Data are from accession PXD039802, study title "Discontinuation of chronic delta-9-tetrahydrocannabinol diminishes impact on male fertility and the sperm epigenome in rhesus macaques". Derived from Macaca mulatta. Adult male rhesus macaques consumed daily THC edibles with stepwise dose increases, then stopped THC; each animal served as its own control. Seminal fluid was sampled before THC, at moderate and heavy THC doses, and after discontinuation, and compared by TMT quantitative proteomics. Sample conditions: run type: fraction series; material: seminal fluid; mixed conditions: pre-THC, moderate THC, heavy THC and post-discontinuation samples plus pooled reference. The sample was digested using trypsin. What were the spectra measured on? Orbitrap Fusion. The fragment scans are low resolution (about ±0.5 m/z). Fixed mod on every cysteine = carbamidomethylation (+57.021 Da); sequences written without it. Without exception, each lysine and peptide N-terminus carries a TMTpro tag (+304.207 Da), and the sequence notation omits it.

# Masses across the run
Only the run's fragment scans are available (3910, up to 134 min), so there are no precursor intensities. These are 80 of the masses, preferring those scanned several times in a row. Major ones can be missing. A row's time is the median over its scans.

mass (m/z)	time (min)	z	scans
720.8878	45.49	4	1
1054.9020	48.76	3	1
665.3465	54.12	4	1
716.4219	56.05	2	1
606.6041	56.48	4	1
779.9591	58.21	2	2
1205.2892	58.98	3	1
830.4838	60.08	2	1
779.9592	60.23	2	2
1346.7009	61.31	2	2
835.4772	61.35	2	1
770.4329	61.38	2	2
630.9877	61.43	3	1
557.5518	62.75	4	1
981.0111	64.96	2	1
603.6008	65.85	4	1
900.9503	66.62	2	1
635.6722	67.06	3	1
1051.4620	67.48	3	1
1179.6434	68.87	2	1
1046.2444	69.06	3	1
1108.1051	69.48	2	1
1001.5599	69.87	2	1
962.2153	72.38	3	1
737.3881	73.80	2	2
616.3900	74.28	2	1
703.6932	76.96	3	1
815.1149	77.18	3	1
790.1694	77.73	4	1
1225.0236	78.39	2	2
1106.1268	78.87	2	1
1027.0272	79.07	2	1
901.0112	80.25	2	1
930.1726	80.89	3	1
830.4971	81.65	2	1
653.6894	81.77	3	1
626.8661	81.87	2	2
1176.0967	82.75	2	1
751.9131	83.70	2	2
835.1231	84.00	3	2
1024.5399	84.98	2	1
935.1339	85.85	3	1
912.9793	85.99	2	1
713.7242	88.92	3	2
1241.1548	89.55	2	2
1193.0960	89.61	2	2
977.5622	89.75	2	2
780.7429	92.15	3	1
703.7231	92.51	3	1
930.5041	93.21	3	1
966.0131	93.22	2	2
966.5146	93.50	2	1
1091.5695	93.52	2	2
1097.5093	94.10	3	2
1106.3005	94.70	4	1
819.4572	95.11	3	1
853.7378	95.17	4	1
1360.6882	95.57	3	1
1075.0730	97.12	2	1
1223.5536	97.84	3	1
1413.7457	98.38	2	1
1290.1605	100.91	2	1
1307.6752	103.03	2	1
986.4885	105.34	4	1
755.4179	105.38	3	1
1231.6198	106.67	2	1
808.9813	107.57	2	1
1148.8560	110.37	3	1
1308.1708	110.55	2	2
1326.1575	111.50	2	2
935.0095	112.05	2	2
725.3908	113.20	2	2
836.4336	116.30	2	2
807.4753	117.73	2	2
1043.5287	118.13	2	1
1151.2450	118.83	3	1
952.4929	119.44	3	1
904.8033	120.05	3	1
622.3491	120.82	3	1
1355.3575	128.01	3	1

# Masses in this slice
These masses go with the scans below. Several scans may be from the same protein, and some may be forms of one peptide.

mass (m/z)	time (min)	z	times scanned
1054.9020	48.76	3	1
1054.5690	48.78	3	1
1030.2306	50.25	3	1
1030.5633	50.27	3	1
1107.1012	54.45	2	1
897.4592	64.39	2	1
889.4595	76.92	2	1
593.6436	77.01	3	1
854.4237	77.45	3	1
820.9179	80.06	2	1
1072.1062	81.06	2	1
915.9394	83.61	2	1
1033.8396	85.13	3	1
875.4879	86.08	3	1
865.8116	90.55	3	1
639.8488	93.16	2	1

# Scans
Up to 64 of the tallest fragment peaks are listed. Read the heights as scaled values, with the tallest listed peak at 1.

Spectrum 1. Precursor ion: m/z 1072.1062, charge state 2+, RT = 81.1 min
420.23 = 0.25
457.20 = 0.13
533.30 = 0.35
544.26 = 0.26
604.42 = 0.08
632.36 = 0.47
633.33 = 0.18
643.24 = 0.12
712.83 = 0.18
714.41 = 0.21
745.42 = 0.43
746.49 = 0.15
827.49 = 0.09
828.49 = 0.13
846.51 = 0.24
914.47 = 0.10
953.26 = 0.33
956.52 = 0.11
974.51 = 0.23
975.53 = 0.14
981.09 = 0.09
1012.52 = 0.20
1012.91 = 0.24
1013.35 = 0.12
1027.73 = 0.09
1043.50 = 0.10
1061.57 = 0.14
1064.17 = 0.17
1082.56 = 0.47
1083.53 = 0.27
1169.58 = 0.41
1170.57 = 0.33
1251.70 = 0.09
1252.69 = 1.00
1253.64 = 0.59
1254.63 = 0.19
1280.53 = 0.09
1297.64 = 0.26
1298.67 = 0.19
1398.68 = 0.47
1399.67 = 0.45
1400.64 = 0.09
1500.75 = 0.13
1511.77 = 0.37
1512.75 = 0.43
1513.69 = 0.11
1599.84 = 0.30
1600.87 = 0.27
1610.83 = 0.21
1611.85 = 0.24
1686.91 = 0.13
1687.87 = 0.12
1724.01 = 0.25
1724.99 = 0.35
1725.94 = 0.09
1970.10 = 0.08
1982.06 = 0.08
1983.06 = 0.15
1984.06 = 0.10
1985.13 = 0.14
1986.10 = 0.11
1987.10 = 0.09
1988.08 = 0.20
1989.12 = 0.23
First choice: DIVLTQSPASLAVSPGQR
Certainty: 99%
Source protein: Ig-like domain-containing protein (A0A1D5R185)
Fragment matches: b1 (420.23), y4 (457.20), b2 (533.30), y5 (544.26), a3 (604.42), b3 (632.36), b3 M+1 (633.33), y6 (643.24), y7 (714.41), b4 (745.42), b4 M+1 (746.49), y8 (827.49), b5-H2O (828.49), b5 (846.51), y9 (914.47), b6-H2O (956.52), b6 (974.51), b6 M+1 (975.53), b7-H2O (1043.50), b7 (1061.57), y11 (1082.56), y11 M+1 (1083.53), y12 (1169.58), y12 M+1 (1170.57), y13-NH3 (1280.53), y13 (1297.64), y14 (1398.68), y14 M+1 (1399.67), b12 (1500.75), y15 (1511.77), y15 M+1 (1512.75), b13 (1599.84), b13 M+1 (1600.87), y16 (1610.83), y16 M+1 (1611.85), b14 (1686.91), b14 M+1 (1687.87), y17 (1724.01)

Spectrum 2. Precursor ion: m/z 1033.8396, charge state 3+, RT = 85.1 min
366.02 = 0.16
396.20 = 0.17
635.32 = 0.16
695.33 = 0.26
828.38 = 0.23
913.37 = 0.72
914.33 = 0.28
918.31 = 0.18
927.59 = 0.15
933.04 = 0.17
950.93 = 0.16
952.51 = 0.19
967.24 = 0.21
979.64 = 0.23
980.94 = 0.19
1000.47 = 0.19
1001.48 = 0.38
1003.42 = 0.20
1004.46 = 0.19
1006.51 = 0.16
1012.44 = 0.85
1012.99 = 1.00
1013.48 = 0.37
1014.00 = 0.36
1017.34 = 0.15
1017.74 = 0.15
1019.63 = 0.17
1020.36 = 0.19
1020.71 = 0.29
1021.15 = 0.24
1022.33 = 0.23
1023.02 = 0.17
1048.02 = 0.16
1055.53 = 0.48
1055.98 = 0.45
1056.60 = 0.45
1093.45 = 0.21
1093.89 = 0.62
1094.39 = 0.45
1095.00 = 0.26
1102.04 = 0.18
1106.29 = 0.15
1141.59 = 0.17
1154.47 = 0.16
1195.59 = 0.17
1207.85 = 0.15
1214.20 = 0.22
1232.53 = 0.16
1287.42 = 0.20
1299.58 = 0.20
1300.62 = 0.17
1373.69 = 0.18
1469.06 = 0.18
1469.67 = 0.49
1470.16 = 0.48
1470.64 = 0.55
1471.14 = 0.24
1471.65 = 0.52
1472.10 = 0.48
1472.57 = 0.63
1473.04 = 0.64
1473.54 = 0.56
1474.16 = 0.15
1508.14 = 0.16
First choice: GYWSDWSEEANGITYEDRPSK picked at isotope +1
Certainty: 85%
Source protein: Interleukin-6 receptor subunit beta (IL6ST, F7FXB6)
Fragment matches: y4++ (396.20), y3 (635.32), y12++ (828.38), b5 (913.37), b5 M+1 (914.33), b14++ (950.93), y15++ (1000.47), y16++ (1093.89), b17++ (1154.47), b18++ (1232.53), y19++ or a8 (1287.42), y8 (1299.58), y8 M+1 (1300.62), y10 (1469.67)

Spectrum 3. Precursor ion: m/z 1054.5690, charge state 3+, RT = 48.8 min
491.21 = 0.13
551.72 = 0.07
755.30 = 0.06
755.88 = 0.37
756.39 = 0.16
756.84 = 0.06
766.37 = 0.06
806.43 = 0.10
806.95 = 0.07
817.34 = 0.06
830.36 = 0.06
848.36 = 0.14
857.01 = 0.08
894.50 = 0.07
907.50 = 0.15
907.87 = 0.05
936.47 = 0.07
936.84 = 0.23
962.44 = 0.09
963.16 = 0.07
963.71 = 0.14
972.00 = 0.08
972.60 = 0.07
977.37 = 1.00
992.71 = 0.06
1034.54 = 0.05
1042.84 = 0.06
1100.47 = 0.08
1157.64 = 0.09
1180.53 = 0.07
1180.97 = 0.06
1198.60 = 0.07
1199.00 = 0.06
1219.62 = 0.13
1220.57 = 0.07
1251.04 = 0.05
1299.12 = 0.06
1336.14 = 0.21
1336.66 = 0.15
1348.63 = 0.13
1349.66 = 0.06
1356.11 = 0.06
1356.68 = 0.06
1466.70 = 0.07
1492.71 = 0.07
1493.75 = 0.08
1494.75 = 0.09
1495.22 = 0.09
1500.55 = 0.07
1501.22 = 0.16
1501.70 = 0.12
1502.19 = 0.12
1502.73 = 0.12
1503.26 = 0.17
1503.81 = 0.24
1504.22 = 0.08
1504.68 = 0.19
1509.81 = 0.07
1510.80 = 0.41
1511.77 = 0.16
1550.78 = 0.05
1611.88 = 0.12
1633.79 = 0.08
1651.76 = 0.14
First choice: ADGNSVNTGVETTTPSKQSNNK
Certainty: 99%
Source protein: Ig-like domain-containing protein (F7GMK4)
Fragment matches: b2 (491.21), y8++ (755.88), y4 (766.37), y9++ (806.43), b14-H2O++ (817.34), b6-H2O (830.36), b6 (848.36), y10++ (857.01), y5 (894.50), y11++ (907.50), b7 (962.44), y12-H2O++ (963.16), y12++ (972.00), y15++ (1100.47), y16++ (1157.64), b10 (1219.62), b10 M+1 (1220.57), y20++ (1336.14), b11 (1348.63), b11 M+1 (1349.66), b21++ (1356.68), y8-NH3 (1493.75), y8-NH3 M+1 (1494.75), y8 (1510.80), y8 M+1 (1511.77), b13 (1550.78), y9 (1611.88), b14-H2O (1633.79), b14 (1651.76)

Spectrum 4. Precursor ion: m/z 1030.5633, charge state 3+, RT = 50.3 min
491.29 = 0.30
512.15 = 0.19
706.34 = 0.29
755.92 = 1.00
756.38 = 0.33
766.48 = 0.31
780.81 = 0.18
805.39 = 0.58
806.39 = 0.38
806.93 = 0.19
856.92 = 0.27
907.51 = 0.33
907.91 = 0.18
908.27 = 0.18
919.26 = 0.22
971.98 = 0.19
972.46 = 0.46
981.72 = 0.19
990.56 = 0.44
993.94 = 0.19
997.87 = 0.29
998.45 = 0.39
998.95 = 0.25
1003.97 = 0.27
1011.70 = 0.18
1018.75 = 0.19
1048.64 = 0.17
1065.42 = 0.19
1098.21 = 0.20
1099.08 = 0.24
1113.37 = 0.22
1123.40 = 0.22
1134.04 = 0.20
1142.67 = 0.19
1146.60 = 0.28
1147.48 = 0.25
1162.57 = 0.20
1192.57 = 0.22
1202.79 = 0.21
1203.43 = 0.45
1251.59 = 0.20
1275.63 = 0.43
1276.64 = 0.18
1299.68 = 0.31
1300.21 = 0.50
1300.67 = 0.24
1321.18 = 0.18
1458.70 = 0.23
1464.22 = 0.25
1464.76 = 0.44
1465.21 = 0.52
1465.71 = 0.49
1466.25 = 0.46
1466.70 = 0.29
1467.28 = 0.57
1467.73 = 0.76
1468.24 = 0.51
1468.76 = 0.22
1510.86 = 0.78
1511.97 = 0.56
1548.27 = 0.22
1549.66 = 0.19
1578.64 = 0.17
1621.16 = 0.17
First choice: ADGSAVNAGVETTTPSKQSNNK picked at isotope +1
Certainty: 99%
Source protein: a variant or close relative of Ig-like domain-containing protein (F7GMK4)
Fragment matches: b2 (491.29), b5 (706.34), y8++ (755.92), y4 (766.48), b6 (805.39), b6 M+1 (806.39), y10++ (856.92), y11++ (907.51), y12++ (971.98), b8 (990.56), b17++ (1098.21), y16++ (1142.67), b10 (1146.60), b10 M+1 (1147.48), b18++ (1162.57), y17++ (1192.57), b11 (1275.63), b11 M+1 (1276.64), y20++ (1299.68), y8 (1510.86), y8 M+1 (1511.97), b14 (1578.64)

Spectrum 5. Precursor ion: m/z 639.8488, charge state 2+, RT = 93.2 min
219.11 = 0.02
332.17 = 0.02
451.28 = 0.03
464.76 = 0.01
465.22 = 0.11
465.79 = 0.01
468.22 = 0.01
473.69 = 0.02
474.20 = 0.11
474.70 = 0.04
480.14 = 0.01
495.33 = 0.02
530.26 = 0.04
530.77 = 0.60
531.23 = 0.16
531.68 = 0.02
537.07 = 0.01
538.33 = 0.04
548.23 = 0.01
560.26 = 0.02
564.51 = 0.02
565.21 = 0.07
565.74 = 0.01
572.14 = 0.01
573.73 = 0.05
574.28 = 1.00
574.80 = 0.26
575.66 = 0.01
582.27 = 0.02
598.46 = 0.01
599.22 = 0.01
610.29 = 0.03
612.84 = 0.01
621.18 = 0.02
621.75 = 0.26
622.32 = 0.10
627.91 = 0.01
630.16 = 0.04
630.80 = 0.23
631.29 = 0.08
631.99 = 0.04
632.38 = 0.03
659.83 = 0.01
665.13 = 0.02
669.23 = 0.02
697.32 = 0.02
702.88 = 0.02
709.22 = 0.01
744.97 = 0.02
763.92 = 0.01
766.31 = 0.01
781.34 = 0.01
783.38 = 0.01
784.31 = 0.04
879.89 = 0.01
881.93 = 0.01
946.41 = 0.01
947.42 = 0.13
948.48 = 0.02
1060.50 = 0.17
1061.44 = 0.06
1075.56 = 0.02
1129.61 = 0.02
First choice: YAASSYLSL
Certainty: 90%
Source protein: Ig-like domain-containing protein (F7GMK4)
Fragment matches: y2 (219.11), b3 (610.29), precursor-H2O++ (630.80), b5 (784.31), b6 (947.42), b6 M+1 (948.48), b7 (1060.50), b7 M+1 (1061.44)

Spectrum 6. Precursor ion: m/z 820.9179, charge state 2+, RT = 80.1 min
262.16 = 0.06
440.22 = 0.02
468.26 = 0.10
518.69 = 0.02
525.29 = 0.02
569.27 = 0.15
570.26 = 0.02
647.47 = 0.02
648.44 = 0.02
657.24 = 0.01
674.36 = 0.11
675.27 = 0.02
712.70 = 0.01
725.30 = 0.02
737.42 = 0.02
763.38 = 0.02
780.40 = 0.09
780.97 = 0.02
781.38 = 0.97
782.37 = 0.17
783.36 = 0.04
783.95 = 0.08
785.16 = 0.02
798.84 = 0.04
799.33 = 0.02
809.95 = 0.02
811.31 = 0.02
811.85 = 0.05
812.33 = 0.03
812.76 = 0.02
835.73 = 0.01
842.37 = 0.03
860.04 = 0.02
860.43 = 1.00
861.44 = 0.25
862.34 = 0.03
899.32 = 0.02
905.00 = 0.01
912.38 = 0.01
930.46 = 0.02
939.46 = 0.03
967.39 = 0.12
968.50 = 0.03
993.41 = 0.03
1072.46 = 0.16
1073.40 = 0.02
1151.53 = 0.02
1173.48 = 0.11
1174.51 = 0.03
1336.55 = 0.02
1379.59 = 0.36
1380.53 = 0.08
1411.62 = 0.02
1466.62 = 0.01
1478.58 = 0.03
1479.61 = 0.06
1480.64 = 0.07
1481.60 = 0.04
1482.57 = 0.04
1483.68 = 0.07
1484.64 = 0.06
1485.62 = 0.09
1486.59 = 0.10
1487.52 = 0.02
First choice: YTPDWPSLDSR
Certainty: 99%
Source protein: Tissue alpha-L-fucosidase (FUCA1, F6Z3H3)
Fragment matches: y2 (262.16), a1 (440.22), b1 (468.26), b2 (569.27), b2 M+1 (570.26), y6 (674.36), y6 M+1 (675.27), b4-H2O (763.38), b4 (781.38), b4 M+1 (782.37), precursor-H2O++ (811.85), y7-H2O (842.37), y7 (860.43), y7 M+1 (861.44), a5 (939.46), b5 (967.39), b5 M+1 (968.50), y9 (1072.46), y9 M+1 (1073.40), b7 (1151.53), y10 (1173.48), y10 M+1 (1174.51), b9 (1379.59), b9 M+1 (1380.53)

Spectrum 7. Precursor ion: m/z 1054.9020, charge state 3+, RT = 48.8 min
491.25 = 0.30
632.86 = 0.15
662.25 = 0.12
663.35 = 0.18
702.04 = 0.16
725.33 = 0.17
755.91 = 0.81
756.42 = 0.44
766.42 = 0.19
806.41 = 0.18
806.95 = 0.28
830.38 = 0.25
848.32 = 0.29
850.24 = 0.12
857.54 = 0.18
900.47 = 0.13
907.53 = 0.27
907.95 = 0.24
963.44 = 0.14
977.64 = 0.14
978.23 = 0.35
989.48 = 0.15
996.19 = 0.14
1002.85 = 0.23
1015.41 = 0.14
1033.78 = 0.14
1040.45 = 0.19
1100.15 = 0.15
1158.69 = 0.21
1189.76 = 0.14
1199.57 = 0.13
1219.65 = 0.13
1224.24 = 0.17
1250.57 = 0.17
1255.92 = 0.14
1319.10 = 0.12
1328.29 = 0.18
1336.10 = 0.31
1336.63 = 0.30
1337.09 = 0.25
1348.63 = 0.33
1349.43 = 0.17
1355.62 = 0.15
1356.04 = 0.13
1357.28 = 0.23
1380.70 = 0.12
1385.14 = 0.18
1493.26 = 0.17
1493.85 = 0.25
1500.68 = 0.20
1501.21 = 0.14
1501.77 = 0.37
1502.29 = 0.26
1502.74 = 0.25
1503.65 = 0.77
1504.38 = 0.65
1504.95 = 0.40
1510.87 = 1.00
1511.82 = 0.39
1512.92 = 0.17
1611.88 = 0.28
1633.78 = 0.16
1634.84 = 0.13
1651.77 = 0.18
First choice: ADGNSVNTGVETTTPSKQSNNK picked at isotope +1
Certainty: 90%
Source protein: Ig-like domain-containing protein (F7GMK4)
Fragment matches: b2 (491.25), b4 (662.25), b12++ (725.33), y8++ (755.91), y4 (766.42), y9++ (806.41), b6-H2O (830.38), b6 (848.32), y11++ (907.53), b18-H2O++ (1189.76), b10 (1219.65), y18++ (1250.57), y20++ (1336.10), b11 (1348.63), b11 M+1 (1349.43), b21++ (1356.04), y8-NH3 (1493.85), y8 (1510.87), y8 M+1 (1511.82), y9 (1611.88), b14-H2O (1633.78), b14-H2O M+1 (1634.84), b14 (1651.77)

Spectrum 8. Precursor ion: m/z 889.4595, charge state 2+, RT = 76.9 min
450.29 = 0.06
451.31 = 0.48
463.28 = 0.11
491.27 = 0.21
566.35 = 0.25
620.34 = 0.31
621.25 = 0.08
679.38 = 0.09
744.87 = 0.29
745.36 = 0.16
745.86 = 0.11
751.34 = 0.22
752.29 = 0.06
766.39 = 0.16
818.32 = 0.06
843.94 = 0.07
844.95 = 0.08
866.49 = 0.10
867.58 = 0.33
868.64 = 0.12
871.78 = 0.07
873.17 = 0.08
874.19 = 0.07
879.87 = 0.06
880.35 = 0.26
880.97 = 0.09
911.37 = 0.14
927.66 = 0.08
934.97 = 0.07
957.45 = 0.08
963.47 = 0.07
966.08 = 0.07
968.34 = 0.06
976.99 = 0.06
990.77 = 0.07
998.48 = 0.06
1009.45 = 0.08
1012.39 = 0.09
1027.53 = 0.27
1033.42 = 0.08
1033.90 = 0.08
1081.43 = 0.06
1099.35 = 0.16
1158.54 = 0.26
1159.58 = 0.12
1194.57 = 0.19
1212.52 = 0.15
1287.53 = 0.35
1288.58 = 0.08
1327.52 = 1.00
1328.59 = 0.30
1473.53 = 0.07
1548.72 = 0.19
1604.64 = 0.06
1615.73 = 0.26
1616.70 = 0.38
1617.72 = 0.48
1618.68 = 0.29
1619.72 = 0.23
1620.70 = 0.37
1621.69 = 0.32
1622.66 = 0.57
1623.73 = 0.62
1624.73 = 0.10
First choice: WEMCTSIDK
Certainty: 99%
Source protein: Tissue alpha-L-fucosidase (FUCA1, F6Z3H3)
Fragment matches: y1 (451.31), a1 (463.28), b1 (491.27), y2 (566.35), b2 (620.34), b2 M+1 (621.25), y3 (679.38), b3 (751.34), b3 M+1 (752.29), y4 (766.39), y5 (867.58), y5 M+1 (868.64), precursor-H2O++ (880.35), b4 (911.37), y6-H2O (1009.45), b5 (1012.39), y6 (1027.53), b6-H2O (1081.43), b6 (1099.35), y7 (1158.54), y7 M+1 (1159.58), b7-H2O (1194.57), b7 (1212.52), y8 (1287.53), y8 M+1 (1288.58), b8 (1327.52), b8 M+1 (1328.59)

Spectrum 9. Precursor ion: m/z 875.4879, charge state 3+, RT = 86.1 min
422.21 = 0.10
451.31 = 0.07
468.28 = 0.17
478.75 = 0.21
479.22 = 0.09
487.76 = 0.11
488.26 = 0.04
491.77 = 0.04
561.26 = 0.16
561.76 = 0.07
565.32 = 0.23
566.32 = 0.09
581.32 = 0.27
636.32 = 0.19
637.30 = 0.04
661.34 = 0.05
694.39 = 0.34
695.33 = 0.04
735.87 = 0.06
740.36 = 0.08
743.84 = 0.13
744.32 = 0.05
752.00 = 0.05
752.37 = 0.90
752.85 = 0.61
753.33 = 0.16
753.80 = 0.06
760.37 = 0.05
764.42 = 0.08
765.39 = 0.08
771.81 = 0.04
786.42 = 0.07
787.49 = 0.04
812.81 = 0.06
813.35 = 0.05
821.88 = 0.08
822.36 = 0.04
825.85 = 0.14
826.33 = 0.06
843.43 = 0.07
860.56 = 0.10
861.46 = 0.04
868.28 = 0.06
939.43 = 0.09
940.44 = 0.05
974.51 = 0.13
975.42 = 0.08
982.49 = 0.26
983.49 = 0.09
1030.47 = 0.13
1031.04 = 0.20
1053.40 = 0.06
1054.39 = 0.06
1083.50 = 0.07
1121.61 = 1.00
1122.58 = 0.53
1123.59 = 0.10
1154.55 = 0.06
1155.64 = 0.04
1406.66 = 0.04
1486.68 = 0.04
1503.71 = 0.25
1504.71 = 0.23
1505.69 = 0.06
First choice: ATPSVTLFPPSSEELQANK
Certainty: 85%
Runners-up: ASPTVTLFPPSSEELQANK [5%]
The fragments do not clearly separate these candidates.
Fragment matches, taking the likeliest candidate: y1 (451.31), b7++ (487.76), b8++ (561.26), y2 (565.32), y2 M+1 (566.32), y3 (636.32), y3 M+1 (637.30), b4 (661.34), y11-NH3++ or y11-H2O++ (743.84), y11++ (752.37), b5 (760.37), y4 (764.42), y12++ (825.85), b6-H2O (843.43), b6 (861.46), b7 (974.51), b7 M+1 (975.42), y15++ (982.49), b17++ (1031.04), b8 (1121.61), b8 M+1 (1122.58), y10 (1406.66), y11-NH3 (1486.68), y11 (1503.71), y11 M+1 (1504.71)

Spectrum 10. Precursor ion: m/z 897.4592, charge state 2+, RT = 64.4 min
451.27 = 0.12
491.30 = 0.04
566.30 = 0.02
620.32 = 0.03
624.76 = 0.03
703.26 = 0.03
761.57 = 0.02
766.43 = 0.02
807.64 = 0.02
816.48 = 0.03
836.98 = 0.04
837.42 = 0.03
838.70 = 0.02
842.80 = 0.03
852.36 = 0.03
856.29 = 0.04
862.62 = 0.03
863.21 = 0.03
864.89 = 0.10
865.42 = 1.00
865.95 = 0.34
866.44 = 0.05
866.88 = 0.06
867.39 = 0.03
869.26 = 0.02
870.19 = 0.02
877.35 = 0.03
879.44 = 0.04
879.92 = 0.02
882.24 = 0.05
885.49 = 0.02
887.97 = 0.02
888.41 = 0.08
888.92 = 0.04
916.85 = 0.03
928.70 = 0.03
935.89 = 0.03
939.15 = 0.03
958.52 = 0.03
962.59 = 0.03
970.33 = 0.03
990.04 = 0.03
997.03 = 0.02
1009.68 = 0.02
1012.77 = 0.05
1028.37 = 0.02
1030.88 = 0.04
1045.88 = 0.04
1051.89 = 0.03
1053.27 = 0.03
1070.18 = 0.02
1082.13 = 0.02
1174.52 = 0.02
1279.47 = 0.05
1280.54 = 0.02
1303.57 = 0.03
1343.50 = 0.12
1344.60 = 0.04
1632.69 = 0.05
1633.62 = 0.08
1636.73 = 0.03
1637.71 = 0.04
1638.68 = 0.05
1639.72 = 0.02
Relative to scan 8, this peptide measures about 16.00 Da heavier. Shared peaks include scan 8's b1, b2, y1, y2 and y4. Shifted by that mass: that scan's b5 to 1028.37, b8 to 1343.50, y7 to 1174.52, y8 to 1303.57.
First choice: WEM[+15.9949]CTSIDK
Certainty: 90%
Source protein: Tissue alpha-L-fucosidase (FUCA1, F6Z3H3)
Fragment matches: y1 (451.27), b1 (491.30), y2 (566.30), b2 (620.32), y4 (766.43), b5 (1028.37), y7 (1174.52), y8 (1303.57), b8 (1343.50), b8 M+1 (1344.60)

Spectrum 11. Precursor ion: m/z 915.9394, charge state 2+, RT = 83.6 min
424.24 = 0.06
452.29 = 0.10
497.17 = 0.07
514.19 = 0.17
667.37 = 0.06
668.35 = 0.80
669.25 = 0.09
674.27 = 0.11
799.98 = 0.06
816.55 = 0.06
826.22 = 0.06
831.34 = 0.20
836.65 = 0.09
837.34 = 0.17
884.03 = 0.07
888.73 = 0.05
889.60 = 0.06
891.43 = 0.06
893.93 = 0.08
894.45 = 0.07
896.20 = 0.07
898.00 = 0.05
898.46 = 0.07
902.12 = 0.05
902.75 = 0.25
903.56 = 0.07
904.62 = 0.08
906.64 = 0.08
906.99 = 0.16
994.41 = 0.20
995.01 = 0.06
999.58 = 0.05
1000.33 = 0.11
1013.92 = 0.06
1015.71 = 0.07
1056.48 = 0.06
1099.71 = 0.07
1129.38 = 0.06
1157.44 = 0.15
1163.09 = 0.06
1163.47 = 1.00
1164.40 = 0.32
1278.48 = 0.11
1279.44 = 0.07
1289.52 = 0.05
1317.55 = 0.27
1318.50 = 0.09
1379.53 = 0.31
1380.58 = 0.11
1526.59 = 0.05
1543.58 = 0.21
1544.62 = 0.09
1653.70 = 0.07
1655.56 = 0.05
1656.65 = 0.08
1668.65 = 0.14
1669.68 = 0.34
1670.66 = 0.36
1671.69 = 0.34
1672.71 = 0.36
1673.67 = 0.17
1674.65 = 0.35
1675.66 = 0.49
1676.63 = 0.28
First choice: FTDYYYCPELR
Certainty: 99%
Source protein: Kelch-like protein 10 (KLHL10, G7NIJ7)
Fragment matches: a1 (424.24), b1 (452.29), y4-NH3 (497.17), y4 (514.19), b3 (668.35), b3 M+1 (669.25), y5 (674.27), b4 (831.34), y6 (837.34), precursor-H2O++ (906.99), b5 (994.41), y7 (1000.33), b6 (1157.44), y8 (1163.47), y8 M+1 (1164.40), y9 (1278.48), y9 M+1 (1279.44), a7 (1289.52), b7 (1317.55), b7 M+1 (1318.50), y10 (1379.53), y10 M+1 (1380.58), b9-NH3 (1526.59), b9 (1543.58), b9 M+1 (1544.62), b10 (1656.65)

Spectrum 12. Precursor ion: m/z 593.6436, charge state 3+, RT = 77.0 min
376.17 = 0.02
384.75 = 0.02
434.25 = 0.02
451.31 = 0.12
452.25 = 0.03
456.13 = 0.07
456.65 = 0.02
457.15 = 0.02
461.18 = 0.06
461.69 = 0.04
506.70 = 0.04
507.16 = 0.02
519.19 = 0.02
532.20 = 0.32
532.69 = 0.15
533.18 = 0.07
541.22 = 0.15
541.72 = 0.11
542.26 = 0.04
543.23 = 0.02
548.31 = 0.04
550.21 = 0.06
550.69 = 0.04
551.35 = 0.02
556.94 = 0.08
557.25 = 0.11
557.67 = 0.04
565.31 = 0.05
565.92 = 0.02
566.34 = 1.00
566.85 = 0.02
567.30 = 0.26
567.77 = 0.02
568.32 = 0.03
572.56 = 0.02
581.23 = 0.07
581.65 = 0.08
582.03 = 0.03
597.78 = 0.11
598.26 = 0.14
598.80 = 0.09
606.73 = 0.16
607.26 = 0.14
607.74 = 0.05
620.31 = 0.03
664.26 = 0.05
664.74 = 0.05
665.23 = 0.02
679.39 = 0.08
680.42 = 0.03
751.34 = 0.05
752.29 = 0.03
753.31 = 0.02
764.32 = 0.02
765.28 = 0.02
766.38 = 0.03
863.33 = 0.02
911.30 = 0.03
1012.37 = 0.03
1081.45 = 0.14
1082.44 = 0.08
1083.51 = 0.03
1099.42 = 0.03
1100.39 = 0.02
First choice: WEMCTSIDK picked at isotope +1
Certainty: 99%
Source protein: Tissue alpha-L-fucosidase (FUCA1, F6Z3H3)
Fragment matches: y1 (451.31), y1 M+1 (452.25), b5++ (506.70), b6-H2O++ (541.22), y2-H2O (548.31), b6++ (550.21), y2 (566.34), b7-H2O++ (597.78), b7++ (606.73), b2 (620.31), b8++ (664.26), y3 (679.39), y3 M+1 (680.42), b3 (751.34), b3 M+1 (752.29), y4 (766.38), b4 (911.30), b5 (1012.37), b6-H2O (1081.45), b6-H2O M+1 (1082.44), b6 (1099.42), b6 M+1 (1100.39)

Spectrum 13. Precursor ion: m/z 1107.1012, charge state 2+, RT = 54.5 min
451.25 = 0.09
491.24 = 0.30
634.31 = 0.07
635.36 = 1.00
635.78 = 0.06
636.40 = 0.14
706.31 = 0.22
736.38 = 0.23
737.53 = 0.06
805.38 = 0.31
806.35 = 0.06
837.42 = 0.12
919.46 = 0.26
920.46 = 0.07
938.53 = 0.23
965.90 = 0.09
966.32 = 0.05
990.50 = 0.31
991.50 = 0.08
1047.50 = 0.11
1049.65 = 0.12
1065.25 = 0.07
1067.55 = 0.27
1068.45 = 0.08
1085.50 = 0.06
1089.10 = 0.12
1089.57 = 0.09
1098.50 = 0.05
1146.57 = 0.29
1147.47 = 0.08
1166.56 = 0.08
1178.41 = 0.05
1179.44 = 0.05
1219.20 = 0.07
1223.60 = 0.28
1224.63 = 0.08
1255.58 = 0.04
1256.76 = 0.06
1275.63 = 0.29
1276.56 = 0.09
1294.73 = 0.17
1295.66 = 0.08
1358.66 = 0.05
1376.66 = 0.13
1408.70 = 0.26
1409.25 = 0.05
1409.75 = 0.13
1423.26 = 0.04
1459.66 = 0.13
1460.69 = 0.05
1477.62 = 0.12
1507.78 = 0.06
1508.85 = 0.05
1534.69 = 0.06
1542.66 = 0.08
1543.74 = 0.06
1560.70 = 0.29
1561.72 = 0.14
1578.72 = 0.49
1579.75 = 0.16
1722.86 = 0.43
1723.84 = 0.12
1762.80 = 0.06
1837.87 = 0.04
First choice: ADGSAVNAGVETTTPSK
Certainty: 99%
Source protein: a variant or close relative of Ig-like domain-containing protein (F7GMK4)
Fragment matches: y1 (451.25), b2 (491.24), y3 (635.36), b5 (706.31), y4 (736.38), y4 M+1 (737.53), b6 (805.38), b6 M+1 (806.35), y5 (837.42), b7 (919.46), y6 (938.53), b8 (990.50), b8 M+1 (991.50), b9 (1047.50), y7 (1067.55), y7 M+1 (1068.45), b10 (1146.57), b10 M+1 (1147.47), y8 (1166.56), y9 (1223.60), y9 M+1 (1224.63), b11 (1275.63), b11 M+1 (1276.56), y10 (1294.73), y10 M+1 (1295.66), b12-H2O (1358.66), b12 (1376.66), y11 (1408.70), b13-H2O (1459.66), b13 (1477.62), y12 (1507.78), y12 M+1 (1508.85), b14-H2O (1560.70), b14 or y13 (1578.72), y15 (1722.86), y15 M+1 (1723.84), b16 (1762.80), y16 (1837.87)

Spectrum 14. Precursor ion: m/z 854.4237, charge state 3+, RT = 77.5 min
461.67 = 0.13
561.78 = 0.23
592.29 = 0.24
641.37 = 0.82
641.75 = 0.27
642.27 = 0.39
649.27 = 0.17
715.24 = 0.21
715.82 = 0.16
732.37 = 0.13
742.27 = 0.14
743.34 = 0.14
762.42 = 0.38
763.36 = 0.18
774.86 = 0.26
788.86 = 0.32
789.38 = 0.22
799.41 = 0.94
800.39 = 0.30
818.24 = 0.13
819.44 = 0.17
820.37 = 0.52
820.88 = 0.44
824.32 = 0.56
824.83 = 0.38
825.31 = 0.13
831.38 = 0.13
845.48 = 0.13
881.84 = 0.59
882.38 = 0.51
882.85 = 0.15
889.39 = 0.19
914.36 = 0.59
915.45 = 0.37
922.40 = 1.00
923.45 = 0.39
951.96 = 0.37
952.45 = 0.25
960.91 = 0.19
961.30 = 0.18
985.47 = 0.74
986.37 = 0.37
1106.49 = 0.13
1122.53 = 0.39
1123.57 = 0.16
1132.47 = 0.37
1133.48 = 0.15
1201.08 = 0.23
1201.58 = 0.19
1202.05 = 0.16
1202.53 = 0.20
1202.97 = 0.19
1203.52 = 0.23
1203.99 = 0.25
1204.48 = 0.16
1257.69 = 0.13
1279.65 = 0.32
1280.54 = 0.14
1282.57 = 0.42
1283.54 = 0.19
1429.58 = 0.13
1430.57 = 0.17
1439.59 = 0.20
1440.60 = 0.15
First choice: GTEGLCPLFCHADGTPLGAGAR
Certainty: 99%
Source protein: Gamma-glutamyltransferase 6 (GGT6, F6U6A4)
Fragment matches: y12++ (561.78), b3 (592.29), y7 (641.37), y13++ (641.75), b4 (649.27), y14++ (715.24), y8 (742.27), b5 (762.42), b5 M+1 (763.36), b11++ (788.86), y9 (799.41), y9 M+1 (800.39), y16++ (820.37), b12++ (824.32), b13++ (881.84), y10 (914.36), y10 M+1 (915.45), b6 (922.40), b6 M+1 (923.45), b15-H2O++ (951.96), b15++ (960.91), y11 or y19++ (985.47), y12 (1122.53), y12 M+1 (1123.57), b8 (1132.47), b8 M+1 (1133.48), b9 (1279.65), b9 M+1 (1280.54), y13 (1282.57), y13 M+1 (1283.54), y14 (1429.58), b10 (1439.59), b10 M+1 (1440.60)

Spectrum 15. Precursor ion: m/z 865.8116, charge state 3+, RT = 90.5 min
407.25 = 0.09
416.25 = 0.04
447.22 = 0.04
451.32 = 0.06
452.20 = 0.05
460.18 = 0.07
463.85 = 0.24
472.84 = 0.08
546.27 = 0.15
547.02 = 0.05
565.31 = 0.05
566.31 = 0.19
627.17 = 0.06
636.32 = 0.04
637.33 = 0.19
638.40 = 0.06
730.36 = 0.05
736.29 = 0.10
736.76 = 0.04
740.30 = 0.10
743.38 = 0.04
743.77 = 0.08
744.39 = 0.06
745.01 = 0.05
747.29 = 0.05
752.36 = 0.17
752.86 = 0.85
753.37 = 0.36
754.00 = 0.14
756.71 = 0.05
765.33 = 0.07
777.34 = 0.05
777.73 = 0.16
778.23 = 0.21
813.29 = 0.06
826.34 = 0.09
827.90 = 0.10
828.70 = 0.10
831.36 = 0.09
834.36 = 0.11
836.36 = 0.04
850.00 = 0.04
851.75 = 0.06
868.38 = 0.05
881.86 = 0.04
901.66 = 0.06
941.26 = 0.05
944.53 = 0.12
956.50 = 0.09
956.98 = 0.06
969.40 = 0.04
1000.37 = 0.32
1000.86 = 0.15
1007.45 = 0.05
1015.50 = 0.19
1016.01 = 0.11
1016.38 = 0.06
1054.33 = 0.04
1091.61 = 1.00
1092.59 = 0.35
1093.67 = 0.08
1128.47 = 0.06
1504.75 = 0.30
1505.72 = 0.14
First choice: AAPSVTLFPPSSEELQAN[+0.9840]K
Certainty: 90%
Runners-up: AAPSVTLFPPSSEELQ[+0.9840]ANK [5%]
The site of the modification is ambiguous.
Source protein: a variant or close relative of Ig-like domain-containing protein (F7GMK4)
Fragment matches, taking the likeliest candidate: b2 (447.22), y1 (451.32), b8++ (546.27), y2 (566.31), y3 (637.33), y3 M+1 (638.40), y11++ (752.86), y4 (765.33), y12++ (826.34), b6 (831.36), b7 (944.53), y6 (1007.45), b17++ (1015.50), b8 (1091.61), b8 M+1 (1092.59), y11 (1504.75), y11 M+1 (1505.72)

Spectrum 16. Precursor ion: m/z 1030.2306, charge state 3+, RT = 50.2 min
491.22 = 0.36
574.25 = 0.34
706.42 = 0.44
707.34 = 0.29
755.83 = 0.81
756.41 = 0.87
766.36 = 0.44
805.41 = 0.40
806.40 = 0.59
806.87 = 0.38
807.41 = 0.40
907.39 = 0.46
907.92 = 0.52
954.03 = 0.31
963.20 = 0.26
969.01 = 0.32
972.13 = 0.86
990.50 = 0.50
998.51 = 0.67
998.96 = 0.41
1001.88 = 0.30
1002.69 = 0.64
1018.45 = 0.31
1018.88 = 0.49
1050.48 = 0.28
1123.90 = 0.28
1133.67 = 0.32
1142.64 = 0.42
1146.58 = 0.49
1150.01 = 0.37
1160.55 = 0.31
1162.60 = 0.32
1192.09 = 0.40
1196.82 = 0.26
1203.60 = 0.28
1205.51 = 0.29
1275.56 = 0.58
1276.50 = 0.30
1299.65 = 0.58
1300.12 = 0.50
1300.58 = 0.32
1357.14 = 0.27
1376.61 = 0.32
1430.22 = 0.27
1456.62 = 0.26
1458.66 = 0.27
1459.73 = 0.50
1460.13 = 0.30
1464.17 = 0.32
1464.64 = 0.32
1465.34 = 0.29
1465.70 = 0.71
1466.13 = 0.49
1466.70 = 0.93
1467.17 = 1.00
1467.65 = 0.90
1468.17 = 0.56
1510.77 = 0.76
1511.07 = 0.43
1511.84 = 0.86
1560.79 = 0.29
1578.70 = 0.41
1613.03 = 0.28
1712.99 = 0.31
Against scan 13, the neutral mass is about 875.48 Da heavier. The peaks in common include that scan's b2, b5, b6, b8, b10, b11 and b12. Shifted by that mass: scan 13's y3 to 1510.77 (y8 here), y5 to 1712.99 (y10 here).
First choice: ADGSAVNAGVETTTPSKQSNNK
Certainty: 99%
Source protein: a variant or close relative of Ig-like domain-containing protein (F7GMK4)
Fragment matches: b2 (491.22), b5 (706.42), y4 (766.36), b6 (805.41), y11++ (907.92), y12-H2O++ (963.20), y12++ (972.13), b8 (990.50), y14++ (1050.48), y16++ (1142.64), b10 (1146.58), b18++ (1162.60), y17++ (1192.09), b19-H2O++ (1196.82), b19++ (1205.51), b11 (1275.56), b11 M+1 (1276.50), y20++ (1299.65), y21++ (1357.14), b12 (1376.61), y8 (1510.77), b14-H2O (1560.79), b14 (1578.70), y10 (1712.99)

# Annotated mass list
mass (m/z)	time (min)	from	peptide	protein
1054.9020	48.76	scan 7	ADGNSVNTGVETTTPSKQSNNK picked at isotope +1	Ig-like domain-containing protein (F7GMK4)
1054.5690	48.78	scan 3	ADGNSVNTGVETTTPSKQSNNK	Ig-like domain-containing protein (F7GMK4)
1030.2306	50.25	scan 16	ADGSAVNAGVETTTPSKQSNNK	a variant or close relative of Ig-like domain-containing protein (F7GMK4)
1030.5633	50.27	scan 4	ADGSAVNAGVETTTPSKQSNNK picked at isotope +1	a variant or close relative of Ig-like domain-containing protein (F7GMK4)
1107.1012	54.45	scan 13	ADGSAVNAGVETTTPSK	a variant or close relative of Ig-like domain-containing protein (F7GMK4)
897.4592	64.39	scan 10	WEM[+15.9949]CTSIDK	FUCA1
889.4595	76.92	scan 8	WEMCTSIDK	FUCA1
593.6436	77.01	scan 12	WEMCTSIDK picked at isotope +1	FUCA1
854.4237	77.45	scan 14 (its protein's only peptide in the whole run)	GTEGLCPLFCHADGTPLGAGAR	GGT6 (rests on one peptide)
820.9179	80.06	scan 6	YTPDWPSLDSR	FUCA1
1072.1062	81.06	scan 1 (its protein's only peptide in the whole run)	DIVLTQSPASLAVSPGQR	Ig-like domain-containing protein (A0A1D5R185) (rests on one peptide)
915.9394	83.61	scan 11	FTDYYYCPELR	KLHL10
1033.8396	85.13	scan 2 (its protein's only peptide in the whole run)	GYWSDWSEEANGITYEDRPSK picked at isotope +1	IL6ST (rests on one peptide)
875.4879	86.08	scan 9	ATPSVTLFPPSSEELQANK	-
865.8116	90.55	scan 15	AAPSVTLFPPSSEELQAN[+0.9840]K (site uncertain)	a variant or close relative of Ig-like domain-containing protein (F7GMK4)
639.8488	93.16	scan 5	YAASSYLSL	Ig-like domain-containing protein (F7GMK4)

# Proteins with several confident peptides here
- Scans 3, 4, 5, 7, 13, 15 and 16: 5 peptides of Ig-like domain-containing protein (F7GMK4) or of its close relatives.
- Scans 6, 8, 10 and 12: 2 peptides of Tissue alpha-L-fucosidase (FUCA1, F6Z3H3). These scans cover residues 141-151 and 397-405 of its 570 residues.